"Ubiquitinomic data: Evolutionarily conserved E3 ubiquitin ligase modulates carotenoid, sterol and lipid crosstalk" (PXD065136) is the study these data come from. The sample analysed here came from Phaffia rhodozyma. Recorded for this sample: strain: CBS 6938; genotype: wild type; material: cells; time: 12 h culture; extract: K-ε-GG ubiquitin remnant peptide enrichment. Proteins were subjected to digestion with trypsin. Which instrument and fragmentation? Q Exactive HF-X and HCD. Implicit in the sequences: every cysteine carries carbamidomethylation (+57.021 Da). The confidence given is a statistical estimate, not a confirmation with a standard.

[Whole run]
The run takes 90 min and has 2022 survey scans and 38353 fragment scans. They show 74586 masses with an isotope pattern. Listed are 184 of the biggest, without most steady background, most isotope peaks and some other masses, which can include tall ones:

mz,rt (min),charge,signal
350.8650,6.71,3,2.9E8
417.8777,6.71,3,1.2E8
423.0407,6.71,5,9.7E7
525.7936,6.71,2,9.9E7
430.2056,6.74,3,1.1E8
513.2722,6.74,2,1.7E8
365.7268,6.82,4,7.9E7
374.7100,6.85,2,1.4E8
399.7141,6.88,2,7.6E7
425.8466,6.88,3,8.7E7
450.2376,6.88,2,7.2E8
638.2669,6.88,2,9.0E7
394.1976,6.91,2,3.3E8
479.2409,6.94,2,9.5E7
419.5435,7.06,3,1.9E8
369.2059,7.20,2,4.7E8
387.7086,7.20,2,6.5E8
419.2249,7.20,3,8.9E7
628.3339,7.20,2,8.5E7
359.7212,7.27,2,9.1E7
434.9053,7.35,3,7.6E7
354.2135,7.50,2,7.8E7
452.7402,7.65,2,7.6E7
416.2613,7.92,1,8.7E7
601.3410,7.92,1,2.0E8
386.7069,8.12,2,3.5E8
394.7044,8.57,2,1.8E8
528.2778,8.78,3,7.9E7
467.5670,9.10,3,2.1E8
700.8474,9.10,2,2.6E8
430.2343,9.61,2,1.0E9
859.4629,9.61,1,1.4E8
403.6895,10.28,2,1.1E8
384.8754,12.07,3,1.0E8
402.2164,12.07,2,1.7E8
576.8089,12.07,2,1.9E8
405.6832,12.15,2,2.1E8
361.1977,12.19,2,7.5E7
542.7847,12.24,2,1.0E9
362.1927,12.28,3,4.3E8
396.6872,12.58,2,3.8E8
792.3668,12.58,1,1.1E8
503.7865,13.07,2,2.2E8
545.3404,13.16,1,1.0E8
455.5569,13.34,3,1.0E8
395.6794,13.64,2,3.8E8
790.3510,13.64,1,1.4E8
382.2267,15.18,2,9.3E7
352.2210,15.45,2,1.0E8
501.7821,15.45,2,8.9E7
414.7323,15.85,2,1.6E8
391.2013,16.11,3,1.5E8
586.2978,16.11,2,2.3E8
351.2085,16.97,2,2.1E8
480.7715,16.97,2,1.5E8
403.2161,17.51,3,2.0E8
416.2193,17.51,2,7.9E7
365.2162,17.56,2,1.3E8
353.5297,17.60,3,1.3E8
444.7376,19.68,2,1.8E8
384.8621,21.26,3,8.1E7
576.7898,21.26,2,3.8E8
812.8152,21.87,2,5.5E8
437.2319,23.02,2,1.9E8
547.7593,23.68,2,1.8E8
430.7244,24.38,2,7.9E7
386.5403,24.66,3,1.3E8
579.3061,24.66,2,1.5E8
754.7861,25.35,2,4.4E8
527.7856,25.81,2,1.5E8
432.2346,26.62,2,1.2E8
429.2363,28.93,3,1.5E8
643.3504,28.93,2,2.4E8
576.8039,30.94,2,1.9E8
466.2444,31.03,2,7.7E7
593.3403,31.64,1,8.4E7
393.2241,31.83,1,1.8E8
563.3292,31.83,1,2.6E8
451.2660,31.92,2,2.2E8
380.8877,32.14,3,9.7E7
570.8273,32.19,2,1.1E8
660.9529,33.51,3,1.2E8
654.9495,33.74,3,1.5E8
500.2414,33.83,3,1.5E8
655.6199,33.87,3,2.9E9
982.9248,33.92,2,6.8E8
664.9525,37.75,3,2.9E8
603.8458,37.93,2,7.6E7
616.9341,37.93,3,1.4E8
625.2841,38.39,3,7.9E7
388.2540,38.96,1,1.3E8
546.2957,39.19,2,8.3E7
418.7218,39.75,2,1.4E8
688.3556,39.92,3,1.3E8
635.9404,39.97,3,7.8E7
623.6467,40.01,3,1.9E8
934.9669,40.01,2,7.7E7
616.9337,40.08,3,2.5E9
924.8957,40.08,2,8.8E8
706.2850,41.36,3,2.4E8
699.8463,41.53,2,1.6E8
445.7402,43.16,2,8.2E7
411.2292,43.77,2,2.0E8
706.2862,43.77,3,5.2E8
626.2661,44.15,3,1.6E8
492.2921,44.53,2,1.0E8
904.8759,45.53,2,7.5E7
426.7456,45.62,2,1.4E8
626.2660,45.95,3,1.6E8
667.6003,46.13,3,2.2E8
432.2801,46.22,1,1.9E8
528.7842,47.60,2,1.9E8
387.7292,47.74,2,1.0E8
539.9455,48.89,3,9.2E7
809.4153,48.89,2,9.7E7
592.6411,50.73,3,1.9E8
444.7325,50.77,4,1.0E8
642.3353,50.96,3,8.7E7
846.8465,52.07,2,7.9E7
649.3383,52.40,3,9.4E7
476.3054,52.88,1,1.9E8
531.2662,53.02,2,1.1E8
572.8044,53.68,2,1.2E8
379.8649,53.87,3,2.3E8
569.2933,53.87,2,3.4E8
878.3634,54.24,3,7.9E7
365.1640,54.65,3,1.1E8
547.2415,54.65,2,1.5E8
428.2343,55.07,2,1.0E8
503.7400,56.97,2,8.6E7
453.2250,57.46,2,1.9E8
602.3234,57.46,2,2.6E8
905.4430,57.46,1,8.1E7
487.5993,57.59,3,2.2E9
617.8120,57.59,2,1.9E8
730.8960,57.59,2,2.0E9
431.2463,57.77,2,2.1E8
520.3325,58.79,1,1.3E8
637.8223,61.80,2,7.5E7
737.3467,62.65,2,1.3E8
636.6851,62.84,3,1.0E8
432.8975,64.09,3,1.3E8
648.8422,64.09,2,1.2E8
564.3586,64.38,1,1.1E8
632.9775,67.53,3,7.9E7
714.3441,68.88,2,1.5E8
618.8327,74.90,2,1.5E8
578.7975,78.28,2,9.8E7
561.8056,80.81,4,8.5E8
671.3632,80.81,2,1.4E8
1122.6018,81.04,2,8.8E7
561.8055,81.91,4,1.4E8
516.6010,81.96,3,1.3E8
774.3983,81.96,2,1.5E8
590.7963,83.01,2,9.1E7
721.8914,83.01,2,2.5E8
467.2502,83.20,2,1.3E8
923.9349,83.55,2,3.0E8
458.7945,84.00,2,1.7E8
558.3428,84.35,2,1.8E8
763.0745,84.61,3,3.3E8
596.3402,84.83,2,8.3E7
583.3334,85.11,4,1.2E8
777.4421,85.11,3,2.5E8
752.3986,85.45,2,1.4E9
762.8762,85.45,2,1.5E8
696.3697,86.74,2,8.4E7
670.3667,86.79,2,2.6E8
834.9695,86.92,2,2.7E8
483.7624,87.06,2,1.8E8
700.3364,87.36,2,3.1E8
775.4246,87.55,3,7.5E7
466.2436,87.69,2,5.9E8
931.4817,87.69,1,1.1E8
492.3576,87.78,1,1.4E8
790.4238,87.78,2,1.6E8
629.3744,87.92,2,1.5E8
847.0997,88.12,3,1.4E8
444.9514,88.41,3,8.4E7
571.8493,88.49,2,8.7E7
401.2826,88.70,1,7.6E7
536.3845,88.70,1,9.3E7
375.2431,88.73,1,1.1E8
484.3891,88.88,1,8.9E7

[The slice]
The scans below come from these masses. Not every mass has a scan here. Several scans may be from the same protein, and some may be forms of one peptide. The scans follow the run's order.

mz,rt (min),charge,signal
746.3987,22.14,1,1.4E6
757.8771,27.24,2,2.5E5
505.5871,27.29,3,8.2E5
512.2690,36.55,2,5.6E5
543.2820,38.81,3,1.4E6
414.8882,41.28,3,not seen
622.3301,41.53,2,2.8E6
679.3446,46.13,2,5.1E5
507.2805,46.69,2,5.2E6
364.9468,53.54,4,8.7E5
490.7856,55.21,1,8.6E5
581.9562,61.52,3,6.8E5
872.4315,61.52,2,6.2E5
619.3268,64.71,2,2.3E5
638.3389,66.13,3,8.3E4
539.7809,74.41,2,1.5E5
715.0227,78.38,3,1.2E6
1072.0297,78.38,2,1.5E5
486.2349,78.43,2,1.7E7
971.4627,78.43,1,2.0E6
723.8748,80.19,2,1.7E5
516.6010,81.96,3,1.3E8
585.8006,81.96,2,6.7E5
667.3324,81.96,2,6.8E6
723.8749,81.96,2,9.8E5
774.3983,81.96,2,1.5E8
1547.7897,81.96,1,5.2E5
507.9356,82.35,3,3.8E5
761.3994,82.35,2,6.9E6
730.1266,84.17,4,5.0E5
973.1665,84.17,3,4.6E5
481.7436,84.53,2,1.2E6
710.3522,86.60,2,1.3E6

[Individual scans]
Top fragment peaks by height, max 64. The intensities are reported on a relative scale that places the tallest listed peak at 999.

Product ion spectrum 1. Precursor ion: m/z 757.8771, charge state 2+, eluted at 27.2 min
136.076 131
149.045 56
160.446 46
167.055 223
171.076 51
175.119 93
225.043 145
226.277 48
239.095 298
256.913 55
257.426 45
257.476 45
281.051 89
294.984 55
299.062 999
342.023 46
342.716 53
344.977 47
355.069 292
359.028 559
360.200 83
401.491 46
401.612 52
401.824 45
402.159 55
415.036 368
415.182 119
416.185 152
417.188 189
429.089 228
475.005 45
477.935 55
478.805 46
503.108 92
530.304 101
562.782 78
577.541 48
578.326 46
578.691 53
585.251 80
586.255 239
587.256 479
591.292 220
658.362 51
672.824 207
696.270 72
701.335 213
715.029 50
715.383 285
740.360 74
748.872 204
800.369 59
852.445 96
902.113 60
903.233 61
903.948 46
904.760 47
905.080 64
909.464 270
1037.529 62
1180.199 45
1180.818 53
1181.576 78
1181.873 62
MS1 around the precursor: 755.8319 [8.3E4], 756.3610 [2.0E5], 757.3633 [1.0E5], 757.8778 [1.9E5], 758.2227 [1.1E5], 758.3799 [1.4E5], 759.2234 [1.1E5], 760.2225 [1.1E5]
Fragment annotation:
y7 715.383
y9 909.464
y12++ 591.292
y14++ 701.335
y13++ 672.824
precursor-H2O++ 748.872
Imm-Y 136.076
y5 530.304
y8 852.445
y1 175.119
y3 360.200
y11++ 562.782
y12 1181.576
y10 1037.529
b8 800.369
y6 658.362
Top hit: IGYGSQGHGQGLNAR (99%)

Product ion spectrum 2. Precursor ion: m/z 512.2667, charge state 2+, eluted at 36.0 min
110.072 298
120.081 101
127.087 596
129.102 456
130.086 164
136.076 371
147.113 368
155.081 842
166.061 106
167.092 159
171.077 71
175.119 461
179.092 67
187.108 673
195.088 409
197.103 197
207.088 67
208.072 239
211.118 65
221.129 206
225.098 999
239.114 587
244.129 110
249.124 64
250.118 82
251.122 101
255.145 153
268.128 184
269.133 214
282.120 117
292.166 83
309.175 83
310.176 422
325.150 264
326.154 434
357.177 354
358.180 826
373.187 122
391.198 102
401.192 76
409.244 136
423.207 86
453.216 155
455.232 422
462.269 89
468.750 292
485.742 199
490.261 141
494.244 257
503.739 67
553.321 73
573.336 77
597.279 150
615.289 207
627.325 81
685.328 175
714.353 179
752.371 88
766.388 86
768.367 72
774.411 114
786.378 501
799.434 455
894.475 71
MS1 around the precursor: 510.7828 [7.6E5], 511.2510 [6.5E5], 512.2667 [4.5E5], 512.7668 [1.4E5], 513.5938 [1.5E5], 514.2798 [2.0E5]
Fragment annotation:
b2 225.098
y1-H2O 129.102
y7 799.434
y2 310.176
Imm-Y 136.076
y1 147.113
Imm-H 110.072
y8++ 468.750
b6 615.289
a2 197.103
b7 714.353
y1-NH3 130.086
b6-H2O 597.279
y3 409.244
b3 282.120
int GFSV 391.198
Imm-F 120.081
y2-H2O 292.166
b2-H2O 207.088
Top hit: SHGFSVVYK (99%)

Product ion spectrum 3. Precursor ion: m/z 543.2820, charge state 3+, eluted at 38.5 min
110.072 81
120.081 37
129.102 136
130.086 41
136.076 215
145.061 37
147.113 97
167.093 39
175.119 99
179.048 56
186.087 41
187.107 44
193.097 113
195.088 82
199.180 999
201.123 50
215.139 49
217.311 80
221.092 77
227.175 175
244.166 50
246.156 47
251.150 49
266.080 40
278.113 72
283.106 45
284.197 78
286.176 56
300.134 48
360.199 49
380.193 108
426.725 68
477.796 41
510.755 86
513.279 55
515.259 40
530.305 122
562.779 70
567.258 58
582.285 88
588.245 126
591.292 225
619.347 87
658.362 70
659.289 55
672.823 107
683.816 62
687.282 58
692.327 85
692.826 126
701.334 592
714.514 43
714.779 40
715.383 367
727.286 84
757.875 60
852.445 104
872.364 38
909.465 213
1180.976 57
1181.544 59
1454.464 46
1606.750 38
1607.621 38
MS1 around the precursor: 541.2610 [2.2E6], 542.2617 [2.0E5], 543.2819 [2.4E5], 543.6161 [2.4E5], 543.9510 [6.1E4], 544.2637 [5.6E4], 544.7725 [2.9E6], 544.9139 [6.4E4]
Against scan 1, this peptide measures about 113.08 Da heavier. Recurring here: scan 1's y6, y7, y8, y9, y11++, y12++, y13++ and y14++.
Fragment annotation:
a2 199.180
y14++ 701.334
y7 715.383
y12++ 591.292
Imm-Y 136.076
y9 909.465
b2 227.175
y14-NH3++ 692.826
y5 530.305
int GY-CO 193.097
y13++ 672.823
y8 852.445
y1 175.119
y12-H2O++ 582.285
y10-NH3++ 510.755
y14-H2O++ 692.327
int GH 195.088
Imm-H 110.072
b3 284.197
int GY 221.092
int GYG 278.113
y11++ 562.779
y6 658.362
y8++ 426.725
y15++ 757.875
y5-NH3 513.279
y3 360.199
y2 246.156
int QG 186.087
int GH-CO 167.093
int GS 145.061
Top hit: LIGYGSQGHGQGLNAR (99%)

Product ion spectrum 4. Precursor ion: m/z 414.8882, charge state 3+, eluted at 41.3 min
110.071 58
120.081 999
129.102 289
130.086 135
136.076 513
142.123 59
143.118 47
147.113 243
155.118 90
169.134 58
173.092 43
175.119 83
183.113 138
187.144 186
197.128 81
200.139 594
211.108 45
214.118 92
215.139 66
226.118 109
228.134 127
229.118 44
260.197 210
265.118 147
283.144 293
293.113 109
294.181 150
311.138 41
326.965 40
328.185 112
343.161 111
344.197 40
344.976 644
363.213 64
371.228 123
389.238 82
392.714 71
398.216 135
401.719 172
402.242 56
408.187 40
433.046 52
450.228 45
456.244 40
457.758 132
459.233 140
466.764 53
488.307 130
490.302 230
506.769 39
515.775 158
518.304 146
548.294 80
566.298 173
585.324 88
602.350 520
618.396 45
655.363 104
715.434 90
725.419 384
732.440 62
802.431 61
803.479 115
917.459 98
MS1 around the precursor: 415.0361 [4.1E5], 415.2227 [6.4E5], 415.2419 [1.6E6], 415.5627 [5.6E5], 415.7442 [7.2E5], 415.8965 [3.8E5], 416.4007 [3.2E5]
Fragment annotation:
Imm-F 120.081
Imm-Y 136.076
a2 283.144
y1-H2O 129.102
y1 147.113
y4 490.302
y2 294.181
y1-NH3 130.086
y8-H2O++ 457.758
y7 803.479
y3++ 197.128
y9++ 548.294
y6 732.440
y7++ 402.242
y8++ 466.764
y5 618.396
b2 311.138
int PVF 344.197
Top hit: FYEANKPVFK (99%)
Probable second peptide in the scan: NLNVELK (2+), giving b2 228.134, y2 260.197, y3 389.238, y4 488.307, y5 602.350, y6 715.434

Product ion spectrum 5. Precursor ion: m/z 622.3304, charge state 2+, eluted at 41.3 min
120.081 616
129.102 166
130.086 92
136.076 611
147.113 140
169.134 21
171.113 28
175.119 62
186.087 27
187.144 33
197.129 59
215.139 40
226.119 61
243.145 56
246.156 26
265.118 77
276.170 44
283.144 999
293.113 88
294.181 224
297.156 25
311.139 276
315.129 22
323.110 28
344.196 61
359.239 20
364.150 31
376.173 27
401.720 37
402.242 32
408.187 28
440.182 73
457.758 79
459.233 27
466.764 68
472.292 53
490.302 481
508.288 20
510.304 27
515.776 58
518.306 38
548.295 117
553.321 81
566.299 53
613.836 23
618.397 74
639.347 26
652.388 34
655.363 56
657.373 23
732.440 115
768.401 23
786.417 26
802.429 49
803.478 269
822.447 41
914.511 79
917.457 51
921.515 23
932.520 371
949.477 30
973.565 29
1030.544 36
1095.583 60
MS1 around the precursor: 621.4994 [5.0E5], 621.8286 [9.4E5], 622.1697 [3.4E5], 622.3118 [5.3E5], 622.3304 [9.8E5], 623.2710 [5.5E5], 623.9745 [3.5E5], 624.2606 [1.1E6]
Fragment annotation:
a2 283.144
Imm-F 120.081
Imm-Y 136.076
y4 490.302
y8 932.520
b2 311.139
y7 803.478
y2 294.181
y1-H2O 129.102
y1 147.113
y9++ 548.295
y6 732.440
y1-NH3 130.086
int YE 293.113
y8-H2O++ 457.758
y8-H2O 914.511
int YE-CO 265.118
y5 618.397
b3 440.182
y8++ 466.764
int PVF 344.196
y9 1095.583
int PV 197.129
int NK 243.145
y4-H2O 472.292
y2-H2O 276.170
y7++ 402.242
int YEA 364.150
b8 949.477
int AN 186.087
int EAN 315.129
int PV-CO 169.134
Top hit: FYEANKPVFK isolated at M+1 (99%)

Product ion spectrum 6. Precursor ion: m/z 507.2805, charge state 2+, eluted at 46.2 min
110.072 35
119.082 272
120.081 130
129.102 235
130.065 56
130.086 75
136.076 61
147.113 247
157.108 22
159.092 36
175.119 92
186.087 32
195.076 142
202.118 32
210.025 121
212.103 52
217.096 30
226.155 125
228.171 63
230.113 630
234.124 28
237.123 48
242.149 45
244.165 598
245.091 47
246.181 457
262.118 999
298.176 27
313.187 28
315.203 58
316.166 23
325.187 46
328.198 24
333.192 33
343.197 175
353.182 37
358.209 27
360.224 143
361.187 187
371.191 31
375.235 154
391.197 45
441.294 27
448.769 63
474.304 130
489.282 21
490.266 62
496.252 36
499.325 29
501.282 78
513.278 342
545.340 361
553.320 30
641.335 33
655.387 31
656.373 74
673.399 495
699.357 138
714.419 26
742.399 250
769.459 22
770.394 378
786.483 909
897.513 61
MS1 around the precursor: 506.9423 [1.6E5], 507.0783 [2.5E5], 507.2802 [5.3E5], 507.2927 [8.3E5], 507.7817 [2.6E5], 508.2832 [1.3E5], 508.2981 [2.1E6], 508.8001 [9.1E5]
Fragment annotation:
y2 244.165
b7 770.394
b5 513.278
a7 742.399
y1 147.113
y1-H2O 129.102
b6 699.357
y2-H2O 226.155
y4 501.282
y1-NH3 130.086
y3 315.203
int GAL 242.149
Imm-W 159.092
b5-NH3 496.252
y3-NH3 298.176
Top hit: RGALDWAPK (99%)

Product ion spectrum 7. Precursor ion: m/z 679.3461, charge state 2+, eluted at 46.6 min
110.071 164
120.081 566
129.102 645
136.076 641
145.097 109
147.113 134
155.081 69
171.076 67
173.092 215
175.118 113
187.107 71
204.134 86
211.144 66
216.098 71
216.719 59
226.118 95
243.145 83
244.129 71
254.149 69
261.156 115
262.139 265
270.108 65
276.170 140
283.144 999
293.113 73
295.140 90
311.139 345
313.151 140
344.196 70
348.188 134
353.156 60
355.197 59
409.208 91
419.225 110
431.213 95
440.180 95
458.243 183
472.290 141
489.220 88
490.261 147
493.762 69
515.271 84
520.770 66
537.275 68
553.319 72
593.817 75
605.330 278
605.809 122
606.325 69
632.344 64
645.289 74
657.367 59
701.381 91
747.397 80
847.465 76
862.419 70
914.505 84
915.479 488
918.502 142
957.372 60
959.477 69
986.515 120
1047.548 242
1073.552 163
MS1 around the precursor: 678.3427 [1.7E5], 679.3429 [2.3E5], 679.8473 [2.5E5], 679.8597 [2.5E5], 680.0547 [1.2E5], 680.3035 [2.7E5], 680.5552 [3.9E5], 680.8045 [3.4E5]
Compared with scan 4, this peptide measures about 115.03 Da heavier. Recurring here: that scan's b2. Shifted by that mass: scan 4's y1 to 262.139 (y2 here), y2 to 409.208 (y3 here), y4 to 605.330 (y5 here), y6 to 847.465 (y7 here), y7 to 918.502 (y8 here).
Fragment annotation:
a2 283.144
Imm-Y 136.076
Imm-F 120.081
b2 311.139
y5 605.330
y2 262.139
y9 1047.548
y4-H2O 490.261
y8 918.502
int KPVF 472.290
int FK 276.170
y10++ 605.809
b3 440.180
y3 409.208
y9-H2O++ 515.271
int NK 243.145
y7 847.465
int YE 293.113
y2-H2O 244.129
int PVF 344.196
Top hit: FYEANKPVFKD (99%)

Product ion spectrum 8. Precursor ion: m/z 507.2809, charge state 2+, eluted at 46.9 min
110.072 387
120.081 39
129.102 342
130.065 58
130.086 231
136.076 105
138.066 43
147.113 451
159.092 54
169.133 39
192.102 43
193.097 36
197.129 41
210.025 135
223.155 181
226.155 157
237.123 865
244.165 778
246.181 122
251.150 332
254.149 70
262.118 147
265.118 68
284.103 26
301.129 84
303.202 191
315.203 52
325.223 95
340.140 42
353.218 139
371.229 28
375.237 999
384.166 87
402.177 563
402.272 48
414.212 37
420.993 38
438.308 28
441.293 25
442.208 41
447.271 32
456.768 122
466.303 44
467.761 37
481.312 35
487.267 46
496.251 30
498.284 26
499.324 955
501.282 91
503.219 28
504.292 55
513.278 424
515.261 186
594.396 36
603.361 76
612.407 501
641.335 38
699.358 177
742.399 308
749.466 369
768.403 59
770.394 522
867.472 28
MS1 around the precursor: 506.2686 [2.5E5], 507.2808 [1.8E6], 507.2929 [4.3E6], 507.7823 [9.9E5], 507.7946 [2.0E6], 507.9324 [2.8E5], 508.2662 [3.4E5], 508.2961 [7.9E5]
The same precursor as scan 6. The peaks in common include scan 6's b5, b6, b7, y1, y2, y3 and y4.
Fragment annotation:
y2 244.165
b7 770.394
y1 147.113
b5 513.278
y1-H2O 129.102
a7 742.399
y1-NH3 130.086
b6 699.358
y2-H2O 226.155
y4 501.282
Imm-W 159.092
y3 315.203
b5-NH3 496.251
Top hit: RGALDWAPK (99%)
Probable second peptide in the scan: TYHLPVGVK (2+), giving y2 246.181, b2 265.118, y3 303.202, b3 402.177, y4 402.272, y5 499.324, b4 515.261, y6 612.407, y7 749.466, b7 768.403, b8 867.472

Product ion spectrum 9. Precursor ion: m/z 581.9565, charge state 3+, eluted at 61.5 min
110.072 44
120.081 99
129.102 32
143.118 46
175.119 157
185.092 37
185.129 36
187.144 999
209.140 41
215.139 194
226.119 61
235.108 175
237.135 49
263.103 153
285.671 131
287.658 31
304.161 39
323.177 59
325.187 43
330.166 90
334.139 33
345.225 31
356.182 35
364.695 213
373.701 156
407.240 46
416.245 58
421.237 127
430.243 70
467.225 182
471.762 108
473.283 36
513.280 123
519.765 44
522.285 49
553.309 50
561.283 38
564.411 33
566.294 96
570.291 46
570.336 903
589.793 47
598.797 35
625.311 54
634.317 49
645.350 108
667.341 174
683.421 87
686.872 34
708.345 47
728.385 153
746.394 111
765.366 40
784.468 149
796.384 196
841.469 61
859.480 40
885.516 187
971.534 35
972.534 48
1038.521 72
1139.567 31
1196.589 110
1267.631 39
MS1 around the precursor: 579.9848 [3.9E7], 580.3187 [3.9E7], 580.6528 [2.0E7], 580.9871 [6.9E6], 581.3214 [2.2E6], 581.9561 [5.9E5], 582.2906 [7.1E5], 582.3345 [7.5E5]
Fragment annotation:
a2 187.144
y6 796.384
b2 215.139
y3 467.225
int DF-CO 235.108
y5 667.341
y1 175.119
int DF 263.103
y9 1196.589
Imm-F 120.081
y4 566.294
b3 330.166
y7 1038.521
y10-H2O++ 625.311
y10++ 634.317
b10++ 589.793
y8++ 570.291
y7++ 519.765
y12++ 765.366
y10 1267.631
y2 304.161
y8-H2O++ 561.283
y9++ 598.797
int DFA 334.139
y8 1139.567
Top hit: TLDFAGTK[+114.0429]ETVYER (99%)

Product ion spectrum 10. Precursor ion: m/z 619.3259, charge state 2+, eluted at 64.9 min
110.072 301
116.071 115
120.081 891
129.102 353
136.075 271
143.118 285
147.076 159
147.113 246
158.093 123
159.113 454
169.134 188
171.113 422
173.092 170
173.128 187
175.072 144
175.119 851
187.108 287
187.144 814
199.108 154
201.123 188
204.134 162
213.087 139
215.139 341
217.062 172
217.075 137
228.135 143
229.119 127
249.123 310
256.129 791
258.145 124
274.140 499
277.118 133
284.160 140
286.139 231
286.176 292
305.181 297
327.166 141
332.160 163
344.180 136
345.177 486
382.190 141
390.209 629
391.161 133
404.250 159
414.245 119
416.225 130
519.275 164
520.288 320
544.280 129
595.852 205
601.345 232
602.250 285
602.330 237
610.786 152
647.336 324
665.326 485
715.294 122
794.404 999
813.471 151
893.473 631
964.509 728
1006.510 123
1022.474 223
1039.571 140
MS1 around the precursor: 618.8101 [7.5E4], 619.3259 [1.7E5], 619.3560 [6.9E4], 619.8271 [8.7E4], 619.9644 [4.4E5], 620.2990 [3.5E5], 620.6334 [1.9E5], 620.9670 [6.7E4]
Fragment annotation:
y7 794.404
Imm-F 120.081
b3-H2O 256.129
y9 964.509
y8 893.473
b3 274.140
b4 345.177
y1-H2O 129.102
y6 647.336
y3 305.181
y2-NH3 187.108
y1 147.113
y5 519.275
y2 204.134
y4 404.250
a2 147.076
b2 175.072
b4-H2O 327.166
int FQD 391.161
int SVA 258.145
Top hit: SSVAVFQDVTGK (99%)

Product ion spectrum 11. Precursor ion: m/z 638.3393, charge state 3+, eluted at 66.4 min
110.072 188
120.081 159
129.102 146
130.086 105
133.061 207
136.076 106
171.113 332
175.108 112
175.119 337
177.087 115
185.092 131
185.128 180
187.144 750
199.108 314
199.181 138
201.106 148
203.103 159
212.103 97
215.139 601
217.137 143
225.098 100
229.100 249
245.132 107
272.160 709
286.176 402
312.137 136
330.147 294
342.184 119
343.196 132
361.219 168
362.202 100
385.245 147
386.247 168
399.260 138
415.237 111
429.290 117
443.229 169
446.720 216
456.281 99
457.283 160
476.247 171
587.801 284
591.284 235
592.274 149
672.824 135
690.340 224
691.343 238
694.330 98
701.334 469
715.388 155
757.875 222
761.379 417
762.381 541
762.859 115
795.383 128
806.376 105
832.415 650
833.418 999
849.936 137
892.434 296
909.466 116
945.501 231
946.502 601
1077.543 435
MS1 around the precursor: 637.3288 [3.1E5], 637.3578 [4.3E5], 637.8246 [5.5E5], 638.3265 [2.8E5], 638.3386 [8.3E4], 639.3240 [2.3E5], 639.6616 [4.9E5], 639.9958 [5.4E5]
Against scan 3, this peptide measures about 285.17 Da heavier. The peaks in common include that scan's y1, y7, y9, y13++, y14++ and y15++.
Fragment annotation:
a2 187.144
b2 215.139
y14++ 701.334
b3 286.176
y1 175.119
y9-NH3 892.434
y15++ 757.875
y9-NH3++ 446.720
Imm-H 110.072
y7 715.388
b4 399.260
y17++ 849.936
y13++ 672.824
y9 909.466
Imm-Y 136.076
Top hit: TLALIGYGSQGHGQGLNAR (99%)

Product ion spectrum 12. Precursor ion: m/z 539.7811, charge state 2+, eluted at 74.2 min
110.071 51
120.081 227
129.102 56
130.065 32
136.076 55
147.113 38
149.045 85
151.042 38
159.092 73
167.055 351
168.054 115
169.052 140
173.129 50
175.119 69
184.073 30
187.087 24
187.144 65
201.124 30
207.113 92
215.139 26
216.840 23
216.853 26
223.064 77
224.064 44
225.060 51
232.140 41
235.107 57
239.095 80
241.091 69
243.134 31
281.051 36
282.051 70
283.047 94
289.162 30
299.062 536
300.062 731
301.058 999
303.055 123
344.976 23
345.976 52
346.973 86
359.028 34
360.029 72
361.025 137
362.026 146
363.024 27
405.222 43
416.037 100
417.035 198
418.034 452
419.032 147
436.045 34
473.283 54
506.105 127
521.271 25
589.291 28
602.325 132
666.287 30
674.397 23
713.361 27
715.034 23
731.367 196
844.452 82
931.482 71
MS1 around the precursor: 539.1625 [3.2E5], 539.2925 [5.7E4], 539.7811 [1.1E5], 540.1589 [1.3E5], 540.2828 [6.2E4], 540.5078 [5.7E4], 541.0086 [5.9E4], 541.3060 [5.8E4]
Fragment annotation:
Imm-F 120.081
y6 731.367
y5 602.325
a2 207.113
y7 844.452
y8 931.482
y1 175.119
b2 235.107
y4 473.283
y2 289.162
y6-H2O 713.361
Top hit: FSIEEAINR (90%)

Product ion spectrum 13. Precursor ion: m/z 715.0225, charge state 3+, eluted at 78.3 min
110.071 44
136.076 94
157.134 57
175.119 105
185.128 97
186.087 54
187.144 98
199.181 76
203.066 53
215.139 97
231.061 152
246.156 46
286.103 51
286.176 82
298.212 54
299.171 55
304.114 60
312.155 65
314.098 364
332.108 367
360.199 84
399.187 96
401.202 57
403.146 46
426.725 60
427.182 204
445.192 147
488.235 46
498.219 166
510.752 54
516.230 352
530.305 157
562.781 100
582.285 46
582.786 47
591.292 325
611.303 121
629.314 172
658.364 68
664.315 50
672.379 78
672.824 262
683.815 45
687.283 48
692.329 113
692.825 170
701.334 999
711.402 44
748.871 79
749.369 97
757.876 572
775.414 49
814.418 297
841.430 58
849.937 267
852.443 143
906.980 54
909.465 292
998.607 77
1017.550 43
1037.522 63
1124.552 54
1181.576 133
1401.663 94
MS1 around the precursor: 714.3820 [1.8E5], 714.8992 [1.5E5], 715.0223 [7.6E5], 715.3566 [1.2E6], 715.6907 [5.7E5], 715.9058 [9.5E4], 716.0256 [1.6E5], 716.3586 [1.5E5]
Relative to scan 11, the neutral mass is about 230.05 Da heavier. Shared peaks include scan 11's y1, y9, y13++, y14++, y15++ and y17++. Moved by the same mass: that scan's b2 to 445.192 (b4 here), b3 to 516.230 (b5 here), b4 to 629.314 (b6 here).
Fragment annotation:
y14++ 701.334
y15++ 757.876
b3 332.108
b3-H2O 314.098
b5 516.230
y12++ 591.292
y16++ 814.418
y9 909.465
y17++ 849.937
y13++ 672.824
b4-H2O 427.182
b6 629.314
y14-NH3++ 692.825
b5-H2O 498.219
y5 530.305
b2 231.061
b4 445.192
y8 852.443
y12 1181.576
b6-H2O 611.303
y14-H2O++ 692.329
y1 175.119
y11++ 562.781
int TL-CO 187.144
y15-NH3++ 749.369
int TL 215.139
int LA 185.128
Imm-Y 136.076
y14 1401.663
y3 360.199
int TLA 286.176
y15-H2O++ 748.871
y6 658.364
y10 1037.522
y8++ 426.725
a3 304.114
y17-NH3++ 841.430
int DTLA 401.202
int LA-CO 157.134
int QGL 299.171
int QG 186.087
y11 1124.552
int LAL 298.212
y10-NH3++ 510.752
a2 203.066
y13-NH3++ 664.315
y12-H2O++ iso1 582.786
y12-H2O++ 582.285
y2 246.156
a5 488.235
Imm-H 110.071
Top hit: DDTLALIGYGSQGHGQGLNAR (99%)

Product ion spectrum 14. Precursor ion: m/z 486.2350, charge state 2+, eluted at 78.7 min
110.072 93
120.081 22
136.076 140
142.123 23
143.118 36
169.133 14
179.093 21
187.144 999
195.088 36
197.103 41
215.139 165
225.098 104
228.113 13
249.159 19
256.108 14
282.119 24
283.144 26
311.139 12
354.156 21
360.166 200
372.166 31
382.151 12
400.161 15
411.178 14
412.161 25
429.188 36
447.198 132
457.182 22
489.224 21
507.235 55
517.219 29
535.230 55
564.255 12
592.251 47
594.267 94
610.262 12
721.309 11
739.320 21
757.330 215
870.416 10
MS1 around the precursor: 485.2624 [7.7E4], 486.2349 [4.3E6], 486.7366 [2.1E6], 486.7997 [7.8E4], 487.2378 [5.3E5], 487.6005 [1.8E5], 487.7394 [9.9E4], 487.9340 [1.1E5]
Fragment annotation:
a2 187.144
y6 757.330
y3 360.166
b2 215.139
Imm-Y 136.076
y4 447.198
int SH 225.098
y5 594.267
Imm-H 110.072
int YFSH 535.230
int SH-CO 197.103
y4-H2O 429.188
int HG 195.088
int FSH 372.166
int YF-CO 283.144
int SHG 282.119
Imm-F 120.081
int FSH-H2O 354.156
y6-H2O 739.320
int YF 311.139
y7 870.416
Top hit: TLYFSHGF (99%)

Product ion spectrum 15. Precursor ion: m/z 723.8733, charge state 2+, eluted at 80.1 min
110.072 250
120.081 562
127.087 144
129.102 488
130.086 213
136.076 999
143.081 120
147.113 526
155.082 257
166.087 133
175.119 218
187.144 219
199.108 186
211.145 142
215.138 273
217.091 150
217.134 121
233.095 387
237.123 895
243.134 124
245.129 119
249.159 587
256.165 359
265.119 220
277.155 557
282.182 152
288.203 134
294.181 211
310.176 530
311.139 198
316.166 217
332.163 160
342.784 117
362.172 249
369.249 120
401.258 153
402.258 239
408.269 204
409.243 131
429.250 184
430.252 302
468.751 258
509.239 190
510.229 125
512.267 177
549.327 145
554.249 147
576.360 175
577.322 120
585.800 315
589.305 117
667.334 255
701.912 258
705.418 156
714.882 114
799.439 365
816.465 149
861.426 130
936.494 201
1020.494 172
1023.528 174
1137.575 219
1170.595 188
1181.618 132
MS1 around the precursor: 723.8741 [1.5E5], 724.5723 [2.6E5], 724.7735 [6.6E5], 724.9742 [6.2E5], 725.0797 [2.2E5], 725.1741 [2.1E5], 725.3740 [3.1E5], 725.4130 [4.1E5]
Relative to scan 2, the neutral mass is about 423.21 Da heavier. The peaks in common include that scan's y1, y2, y3, y7 and y8++. Shifted by that mass: scan 2's b7 to 1137.575 (b10 here).
Fragment annotation:
Imm-Y 136.076
a2 249.159
Imm-F 120.081
b2 277.155
y2 310.176
y1 147.113
y1-H2O 129.102
y7 799.439
y10++ 585.800
y8++ 468.751
y11++ 667.334
Imm-H 110.072
b10 1137.575
y1-NH3 130.086
y8 936.494
int YF 311.139
y10 1170.595
y9++ 512.267
y9 1023.528
b9-H2O 1020.494
y3 409.243
Top hit: LYFSHGFSVVYK (99%)

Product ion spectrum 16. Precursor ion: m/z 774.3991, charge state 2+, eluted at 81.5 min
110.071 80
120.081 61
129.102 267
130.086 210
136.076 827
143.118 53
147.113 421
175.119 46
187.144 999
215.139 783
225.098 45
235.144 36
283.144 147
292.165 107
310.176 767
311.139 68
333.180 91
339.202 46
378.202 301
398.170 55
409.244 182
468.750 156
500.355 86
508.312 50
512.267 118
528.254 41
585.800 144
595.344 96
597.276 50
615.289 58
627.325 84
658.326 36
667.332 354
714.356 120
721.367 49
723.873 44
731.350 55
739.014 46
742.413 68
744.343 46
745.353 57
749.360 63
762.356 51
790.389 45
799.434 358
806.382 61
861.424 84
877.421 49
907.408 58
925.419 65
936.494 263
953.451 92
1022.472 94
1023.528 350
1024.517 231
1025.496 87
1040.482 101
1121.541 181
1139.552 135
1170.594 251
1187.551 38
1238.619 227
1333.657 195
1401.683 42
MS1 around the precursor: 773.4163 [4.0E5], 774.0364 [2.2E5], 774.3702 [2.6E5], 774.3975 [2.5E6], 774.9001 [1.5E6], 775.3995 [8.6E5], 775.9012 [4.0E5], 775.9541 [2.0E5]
Compared with scan 15, this peptide measures about 101.05 Da heavier. The peaks in common include that scan's y7, y8, y8++, y9, y9++, y10, y10++ and y11++. Shifted by that mass: that scan's b2 to 378.202 (b3 here), b10 to 1238.619 (b11 here).
Fragment annotation:
a2 187.144
Imm-Y 136.076
b2 215.139
y2 310.176
y1 147.113
y7 799.434
y11++ 667.332
y9 1023.528
b3 378.202
y1-H2O 129.102
y8 936.494
y10 1170.594
b11 1238.619
y1-NH3 130.086
y11 1333.657
y3 409.244
b10-H2O 1121.541
y8++ 468.750
int YF-CO 283.144
y10++ 585.800
b10 1139.552
y9++ 512.267
y2-H2O 292.165
b9 1040.482
y5 595.344
b9-H2O 1022.472
b8 953.451
Imm-H 110.071
int YF 311.139
y6 742.413
b6 749.360
Imm-F 120.081
b7 806.382
b6-H2O 731.350
int YFS 398.170
y4 508.312
a6 721.367
int SH 225.098
y12++ 723.873
b12 1401.683
y11-H2O++ 658.326
Top hit: TLYFSHGFSVVYK (99%)

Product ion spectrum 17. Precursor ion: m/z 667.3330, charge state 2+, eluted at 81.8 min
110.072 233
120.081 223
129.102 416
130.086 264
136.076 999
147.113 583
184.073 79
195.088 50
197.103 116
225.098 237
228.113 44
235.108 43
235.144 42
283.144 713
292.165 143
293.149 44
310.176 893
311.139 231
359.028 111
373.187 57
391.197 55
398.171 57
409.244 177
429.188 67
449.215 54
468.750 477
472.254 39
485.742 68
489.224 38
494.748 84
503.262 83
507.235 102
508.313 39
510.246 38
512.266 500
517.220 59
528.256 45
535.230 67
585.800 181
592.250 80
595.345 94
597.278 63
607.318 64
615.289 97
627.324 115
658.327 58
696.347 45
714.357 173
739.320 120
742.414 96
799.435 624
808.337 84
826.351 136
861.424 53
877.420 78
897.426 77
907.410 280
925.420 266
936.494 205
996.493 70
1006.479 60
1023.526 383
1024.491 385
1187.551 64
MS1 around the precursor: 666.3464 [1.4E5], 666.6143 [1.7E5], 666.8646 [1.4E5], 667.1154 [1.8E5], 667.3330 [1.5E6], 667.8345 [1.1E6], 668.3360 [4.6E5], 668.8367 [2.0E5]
Compared with scan 15, this peptide measures about 113.08 Da lighter. The peaks in common include that scan's y2, y3, y7, y8, y8++, y9, y9++ and y10++. Moved by the same mass: that scan's b10 to 1024.491 (b9 here).
Fragment annotation:
Imm-Y 136.076
y2 310.176
a2 283.144
y7 799.435
y1 147.113
y9++ 512.266
y8++ 468.750
y1-H2O 129.102
b9 1024.491
y9 1023.526
b8-H2O 907.410
b8 925.420
y1-NH3 130.086
int SH 225.098
Imm-H 110.072
b2 311.139
Imm-F 120.081
y8 936.494
y10++ 585.800
y3 409.244
y2-H2O 292.165
b7 826.351
b6 739.320
int SH-CO 197.103
a4 507.235
y6 742.414
y5 595.345
b7-H2O 808.337
y9-H2O++ 503.262
b5 592.250
a8 897.426
a9 996.493
b4 535.230
int FSHG 429.188
b10 1187.551
b9-H2O 1006.479
b4-H2O 517.220
precursor-H2O++ 658.327
b3 398.171
int GFSV 391.197
int HG 195.088
y2-NH3 293.149
int FS 235.108
y4 508.313
Top hit: YFSHGFSVVYK (99%)

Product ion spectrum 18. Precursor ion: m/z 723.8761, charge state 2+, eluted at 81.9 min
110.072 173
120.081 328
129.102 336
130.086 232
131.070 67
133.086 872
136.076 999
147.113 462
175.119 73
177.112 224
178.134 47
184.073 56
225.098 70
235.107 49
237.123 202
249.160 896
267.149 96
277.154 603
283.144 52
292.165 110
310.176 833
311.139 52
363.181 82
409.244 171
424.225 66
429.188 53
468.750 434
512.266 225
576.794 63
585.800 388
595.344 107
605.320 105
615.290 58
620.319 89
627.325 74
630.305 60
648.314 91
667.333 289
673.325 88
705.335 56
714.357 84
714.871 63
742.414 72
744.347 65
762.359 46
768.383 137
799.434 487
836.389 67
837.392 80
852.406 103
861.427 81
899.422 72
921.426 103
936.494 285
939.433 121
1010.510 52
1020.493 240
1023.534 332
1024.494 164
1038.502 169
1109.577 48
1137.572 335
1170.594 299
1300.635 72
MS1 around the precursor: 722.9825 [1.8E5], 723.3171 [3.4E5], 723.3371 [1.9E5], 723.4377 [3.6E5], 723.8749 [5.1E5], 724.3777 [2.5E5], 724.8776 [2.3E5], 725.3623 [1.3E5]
Same precursor as scan 15, but 2 min later. Recurring here: that scan's y7, y8, y8++, y9, y9++, y10, y10++ and y11++.
Fragment annotation:
Imm-Y 136.076
a2 249.160
y2 310.176
b2 277.154
y7 799.434
y1 147.113
y8++ 468.750
y10++ 585.800
y1-H2O 129.102
b10 1137.572
y9 1023.534
Imm-F 120.081
y10 1170.594
y11++ 667.333
y8 936.494
b9-H2O 1020.493
y1-NH3 130.086
y9++ 512.266
Imm-H 110.072
y3 409.244
b9 1038.502
b8 939.433
y2-H2O 292.165
y5 595.344
b8-H2O 921.426
b7 852.406
b5 648.314
a5 620.319
b11 1300.635
y6 742.414
int SH 225.098
b3 424.225
y10-H2O++ 576.794
precursor-H2O++ 714.871
b5-H2O 630.305
b6 705.335
int FSHG 429.188
int YF-CO 283.144
int YF 311.139
a9 1010.510
int FS 235.107
a10 1109.577
Top hit: LYFSHGFSVVYK (99%)

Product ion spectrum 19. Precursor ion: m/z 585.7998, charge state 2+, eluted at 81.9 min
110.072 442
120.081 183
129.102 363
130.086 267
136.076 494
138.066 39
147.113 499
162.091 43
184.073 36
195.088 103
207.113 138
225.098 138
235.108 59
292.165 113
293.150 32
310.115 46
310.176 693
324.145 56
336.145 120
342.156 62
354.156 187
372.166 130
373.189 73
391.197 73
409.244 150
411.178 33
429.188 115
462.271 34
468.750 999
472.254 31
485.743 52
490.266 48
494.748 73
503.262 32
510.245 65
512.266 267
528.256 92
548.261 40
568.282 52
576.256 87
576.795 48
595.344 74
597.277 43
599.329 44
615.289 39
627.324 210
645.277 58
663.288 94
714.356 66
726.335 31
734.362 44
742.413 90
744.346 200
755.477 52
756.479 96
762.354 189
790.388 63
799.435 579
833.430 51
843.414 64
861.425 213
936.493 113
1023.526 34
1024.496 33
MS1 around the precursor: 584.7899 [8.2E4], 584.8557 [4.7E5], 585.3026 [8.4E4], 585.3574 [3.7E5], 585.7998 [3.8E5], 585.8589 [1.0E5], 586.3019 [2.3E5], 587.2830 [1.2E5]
Relative to scan 2, this peptide measures about 147.07 Da heavier. Shared peaks include scan 2's y1, y2, y3, y7 and y8++. Shifted by that mass: scan 2's b2 to 372.166 (b3 here), b3 to 429.188 (b4 here), b6 to 762.354 (b7 here), b7 to 861.425 (b8 here).
Fragment annotation:
y8++ 468.750
y2 310.176
y7 799.435
y1 147.113
Imm-Y 136.076
Imm-H 110.072
y1-H2O 129.102
y1-NH3 130.086
y9++ 512.266
b8 861.425
b7-H2O 744.346
b7 762.354
b3-H2O 354.156
Imm-F 120.081
y3 409.244
int SH 225.098
a2 207.113
b3 372.166
b4 429.188
y2-H2O 292.165
y8 936.493
int HG 195.088
b6 663.288
y6 742.413
b5 576.256
y5 595.344
int GFSV 391.197
b8-H2O 843.414
int HGF 342.156
b2 235.108
b6-H2O 645.277
a8 833.430
precursor-H2O++ 576.795
a7 734.362
a5 548.261
y9 1023.526
b9 1024.496
b4-H2O 411.178
y9-H2O++ 503.262
y2-NH3 293.150
Top hit: FSHGFSVVYK (99%)

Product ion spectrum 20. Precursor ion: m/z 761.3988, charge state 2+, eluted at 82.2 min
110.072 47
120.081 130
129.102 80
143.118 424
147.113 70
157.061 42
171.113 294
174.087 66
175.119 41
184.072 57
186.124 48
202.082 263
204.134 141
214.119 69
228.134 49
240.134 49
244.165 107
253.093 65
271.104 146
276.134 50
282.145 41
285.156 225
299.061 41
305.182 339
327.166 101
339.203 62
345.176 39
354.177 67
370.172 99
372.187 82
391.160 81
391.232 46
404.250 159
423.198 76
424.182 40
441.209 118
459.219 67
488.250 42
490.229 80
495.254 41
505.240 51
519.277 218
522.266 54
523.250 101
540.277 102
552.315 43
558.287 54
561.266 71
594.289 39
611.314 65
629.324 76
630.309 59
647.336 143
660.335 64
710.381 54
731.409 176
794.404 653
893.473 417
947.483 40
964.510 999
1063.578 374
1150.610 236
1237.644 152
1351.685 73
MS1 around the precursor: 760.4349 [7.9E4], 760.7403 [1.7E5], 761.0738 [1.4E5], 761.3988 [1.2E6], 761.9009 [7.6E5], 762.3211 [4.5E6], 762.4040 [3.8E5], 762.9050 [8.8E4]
Compared with scan 10, the neutral mass is about 284.15 Da heavier. Shared peaks include that scan's y2, y3, y4, y5, y6, y7, y8 and y9. Moved by the same mass: that scan's b2 to 459.219 (b5 here), b3 to 558.287 (b6 here), b4 to 629.324 (b7 here).
Fragment annotation:
y9 964.510
y7 794.404
a2 143.118
y8 893.473
y10 1063.578
y3 305.182
b2 171.113
int NS 202.082
y11 1150.610
b3 285.156
y5 519.277
y4 404.250
y12 1237.644
y6 647.336
y2 204.134
Imm-F 120.081
b5-H2O 441.209
b6-H2O 540.277
b4 372.187
int FQD 391.160
int VFQD 490.229
y1-H2O 129.102
b7 629.324
y13 1351.685
y1 147.113
b4-H2O 354.177
b5 459.219
int NS-CO 174.087
b7-H2O 611.314
y6-NH3 630.309
int NS-H2O 184.072
b8-H2O 710.381
b6 558.287
int FQ 276.134
int IN 228.134
y2-H2O 186.124
y9-NH3 947.483
int SSVA 345.176
Top hit: GINSSVAVFQDVTGK (99%)

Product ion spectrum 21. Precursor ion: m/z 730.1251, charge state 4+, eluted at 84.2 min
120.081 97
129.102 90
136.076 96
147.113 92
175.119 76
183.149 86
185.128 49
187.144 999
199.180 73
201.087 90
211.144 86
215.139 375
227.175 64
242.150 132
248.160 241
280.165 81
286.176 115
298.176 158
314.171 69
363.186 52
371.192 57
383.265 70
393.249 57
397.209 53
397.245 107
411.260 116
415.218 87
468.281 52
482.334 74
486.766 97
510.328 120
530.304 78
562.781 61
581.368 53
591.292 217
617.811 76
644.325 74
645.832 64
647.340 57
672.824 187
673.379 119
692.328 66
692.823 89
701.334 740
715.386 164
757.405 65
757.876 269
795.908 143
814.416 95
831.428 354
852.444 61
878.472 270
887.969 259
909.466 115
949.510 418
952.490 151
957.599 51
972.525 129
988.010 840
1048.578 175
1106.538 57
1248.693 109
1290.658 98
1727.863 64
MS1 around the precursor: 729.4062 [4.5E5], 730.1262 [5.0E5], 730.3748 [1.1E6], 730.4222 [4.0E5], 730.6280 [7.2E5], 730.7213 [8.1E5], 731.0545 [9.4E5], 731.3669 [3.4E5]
Compared with scan 13, this peptide measures about 774.43 Da heavier. Recurring here: that scan's y8, y9, y11++, y12++, y13++, y14++, y15++ and y16++. Shifted by that mass: scan 13's b3 to 1106.538 (b9 here), b5 to 1290.658 (b11 here).
Fragment annotation:
y14++ 701.334
y15++ 757.876
y12++ 591.292
y13++ 672.824
y7 715.386
b2 242.150
y9 909.466
int TLA 286.176
b11 1290.658
Imm-Y 136.076
y16++ 814.416
y14-NH3++ 692.823
y5 530.304
y1 175.119
y14-H2O++ 692.328
b11++ 645.832
y8 852.444
y11++ 562.781
b5 647.340
b3 371.192
b9 1106.538
Top hit: LQEYLKDDTLALIGYGSQGHGQGLNAR (99%)

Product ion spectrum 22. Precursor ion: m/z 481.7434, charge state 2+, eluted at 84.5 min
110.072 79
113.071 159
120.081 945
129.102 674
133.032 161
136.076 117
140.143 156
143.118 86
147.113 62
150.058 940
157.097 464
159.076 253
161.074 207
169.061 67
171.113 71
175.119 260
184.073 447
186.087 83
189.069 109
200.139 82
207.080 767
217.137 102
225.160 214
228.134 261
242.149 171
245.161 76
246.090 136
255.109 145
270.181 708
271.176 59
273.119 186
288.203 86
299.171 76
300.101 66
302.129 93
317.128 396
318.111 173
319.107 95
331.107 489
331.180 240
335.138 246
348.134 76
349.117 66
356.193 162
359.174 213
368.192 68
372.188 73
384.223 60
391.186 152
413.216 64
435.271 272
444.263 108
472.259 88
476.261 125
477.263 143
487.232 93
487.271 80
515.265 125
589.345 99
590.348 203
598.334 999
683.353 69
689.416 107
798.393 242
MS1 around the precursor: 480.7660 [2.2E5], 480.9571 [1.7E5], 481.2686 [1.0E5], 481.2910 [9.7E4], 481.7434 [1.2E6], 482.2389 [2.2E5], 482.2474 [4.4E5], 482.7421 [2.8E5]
Fragment annotation:
y1 150.058
y2 207.080
b3 270.181
a2 129.102
b2 157.097
y3-H2O 317.128
int GGI 228.134
y3 335.138
int LMGG 359.174
y3-NH3 318.111
int GGIQ 356.193
int MGG 246.090
b6 515.265
y2-H2O 189.069
a6 487.271
int GIQ 299.171
Top hit: GVLMGGIQGM (99%)

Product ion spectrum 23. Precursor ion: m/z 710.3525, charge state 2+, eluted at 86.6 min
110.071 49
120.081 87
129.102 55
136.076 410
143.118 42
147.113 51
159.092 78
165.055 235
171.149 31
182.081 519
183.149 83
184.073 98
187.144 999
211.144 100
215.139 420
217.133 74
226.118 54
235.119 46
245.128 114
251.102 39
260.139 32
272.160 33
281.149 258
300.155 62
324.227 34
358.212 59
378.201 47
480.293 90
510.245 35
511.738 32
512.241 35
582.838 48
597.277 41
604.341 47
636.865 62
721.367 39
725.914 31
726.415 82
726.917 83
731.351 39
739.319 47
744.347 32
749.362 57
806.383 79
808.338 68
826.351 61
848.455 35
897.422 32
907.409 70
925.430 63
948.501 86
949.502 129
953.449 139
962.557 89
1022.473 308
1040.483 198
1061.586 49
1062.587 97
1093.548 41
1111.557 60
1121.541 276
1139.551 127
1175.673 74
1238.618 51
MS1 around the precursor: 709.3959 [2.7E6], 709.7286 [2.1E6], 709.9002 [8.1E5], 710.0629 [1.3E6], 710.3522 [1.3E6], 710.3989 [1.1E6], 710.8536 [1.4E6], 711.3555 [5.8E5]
Compared with scan 16, this peptide measures about 128.09 Da lighter. Shared peaks include scan 16's b2, b3, b6, b7, b8, b9, b10 and b11. Shifted by that mass: that scan's y2 to 182.081 (y1 here), y3 to 281.149 (y2 here).
Fragment annotation:
a2 187.144
y1 182.081
b2 215.139
Imm-Y 136.076
b9-H2O 1022.473
b10-H2O 1121.541
y2 281.149
b9 1040.483
b8 953.449
b10 1139.551
Imm-F 120.081
b7 806.383
a10 1111.557
b6 749.362
b11 1238.618
Imm-H 110.071
b3 378.201
a6 721.367
b6-H2O 731.351
b9-H2O++ iso1 512.241
b9-H2O++ 511.738
Top hit: TLYFSHGFSVVY (99%)

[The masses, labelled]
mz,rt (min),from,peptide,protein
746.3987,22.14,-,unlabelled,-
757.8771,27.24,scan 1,IGYGSQGHGQGLNAR,"Ketol-acid reductoisomerase, mitochondrial (A0A0F7SK34)"
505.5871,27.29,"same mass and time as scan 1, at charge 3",IGYGSQGHGQGLNAR,"Ketol-acid reductoisomerase, mitochondrial (A0A0F7SK34)"
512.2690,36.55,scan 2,SHGFSVVYK,"Ketol-acid reductoisomerase, mitochondrial (A0A0F7SK34)"
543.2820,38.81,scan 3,LIGYGSQGHGQGLNAR,"Ketol-acid reductoisomerase, mitochondrial (A0A0F7SK34)"
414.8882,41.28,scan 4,FYEANKPVFK,"Ketol-acid reductoisomerase, mitochondrial (A0A0F7SK34)"
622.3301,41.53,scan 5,FYEANKPVFK isolated at M+1,"Ketol-acid reductoisomerase, mitochondrial (A0A0F7SK34)"
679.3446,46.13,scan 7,FYEANKPVFKD,"Ketol-acid reductoisomerase, mitochondrial (A0A0F7SK34)"
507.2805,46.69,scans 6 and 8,RGALDWAPK,"Ketol-acid reductoisomerase, mitochondrial (A0A0F7SK34)"
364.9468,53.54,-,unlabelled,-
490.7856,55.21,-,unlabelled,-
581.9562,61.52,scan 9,TLDFAGTK[+114.0429]ETVYER,"Ketol-acid reductoisomerase, mitochondrial (A0A0F7SK34)"
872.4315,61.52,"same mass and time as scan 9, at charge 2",TLDFAGTK[+114.0429]ETVYER,"Ketol-acid reductoisomerase, mitochondrial (A0A0F7SK34)"
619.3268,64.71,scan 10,SSVAVFQDVTGK,"Ketol-acid reductoisomerase, mitochondrial (A0A0F7SK34)"
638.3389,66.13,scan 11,TLALIGYGSQGHGQGLNAR,"Ketol-acid reductoisomerase, mitochondrial (A0A0F7SK34)"
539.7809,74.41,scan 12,FSIEEAINR,"Ketol-acid reductoisomerase, mitochondrial (A0A0F7SK34)"
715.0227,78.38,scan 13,DDTLALIGYGSQGHGQGLNAR,"Ketol-acid reductoisomerase, mitochondrial (A0A0F7SK34)"
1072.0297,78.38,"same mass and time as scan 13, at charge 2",DDTLALIGYGSQGHGQGLNAR,"Ketol-acid reductoisomerase, mitochondrial (A0A0F7SK34)"
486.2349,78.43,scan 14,TLYFSHGF,"Ketol-acid reductoisomerase, mitochondrial (A0A0F7SK34)"
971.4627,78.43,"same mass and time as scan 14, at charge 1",TLYFSHGF,"Ketol-acid reductoisomerase, mitochondrial (A0A0F7SK34)"
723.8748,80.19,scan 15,LYFSHGFSVVYK,"Ketol-acid reductoisomerase, mitochondrial (A0A0F7SK34)"
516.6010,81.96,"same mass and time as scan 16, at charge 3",TLYFSHGFSVVYK,"Ketol-acid reductoisomerase, mitochondrial (A0A0F7SK34)"
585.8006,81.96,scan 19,FSHGFSVVYK,"Ketol-acid reductoisomerase, mitochondrial (A0A0F7SK34)"
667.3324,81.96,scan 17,YFSHGFSVVYK,"Ketol-acid reductoisomerase, mitochondrial (A0A0F7SK34)"
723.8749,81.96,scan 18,LYFSHGFSVVYK,"Ketol-acid reductoisomerase, mitochondrial (A0A0F7SK34)"
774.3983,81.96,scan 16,TLYFSHGFSVVYK,"Ketol-acid reductoisomerase, mitochondrial (A0A0F7SK34)"
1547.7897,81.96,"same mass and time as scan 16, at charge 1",TLYFSHGFSVVYK,"Ketol-acid reductoisomerase, mitochondrial (A0A0F7SK34)"
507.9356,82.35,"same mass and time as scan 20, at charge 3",GINSSVAVFQDVTGK,"Ketol-acid reductoisomerase, mitochondrial (A0A0F7SK34)"
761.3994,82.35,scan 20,GINSSVAVFQDVTGK,"Ketol-acid reductoisomerase, mitochondrial (A0A0F7SK34)"
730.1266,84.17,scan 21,LQEYLKDDTLALIGYGSQGHGQGLNAR,"Ketol-acid reductoisomerase, mitochondrial (A0A0F7SK34)"
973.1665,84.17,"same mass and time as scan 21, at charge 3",LQEYLKDDTLALIGYGSQGHGQGLNAR,"Ketol-acid reductoisomerase, mitochondrial (A0A0F7SK34)"
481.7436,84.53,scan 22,GVLMGGIQGM,"Ketol-acid reductoisomerase, mitochondrial (A0A0F7SK34)"
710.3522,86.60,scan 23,TLYFSHGFSVVY,"Ketol-acid reductoisomerase, mitochondrial (A0A0F7SK34)"

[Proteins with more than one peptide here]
- Scans 1, 2, 3, 4, 5, 6, 7, 8, 9, 10, 11, 12, 13, 14, 15, 16, 17, 18, 19, 20, 21, 22 and 23: 20 peptides of Ketol-acid reductoisomerase, mitochondrial (A0A0F7SK34, Phaffia rhodozyma). These scans cover residues 52-65, 73-99, 131-139, 168-180, 214-228, 263-272 and 324-343 of its 398 residues.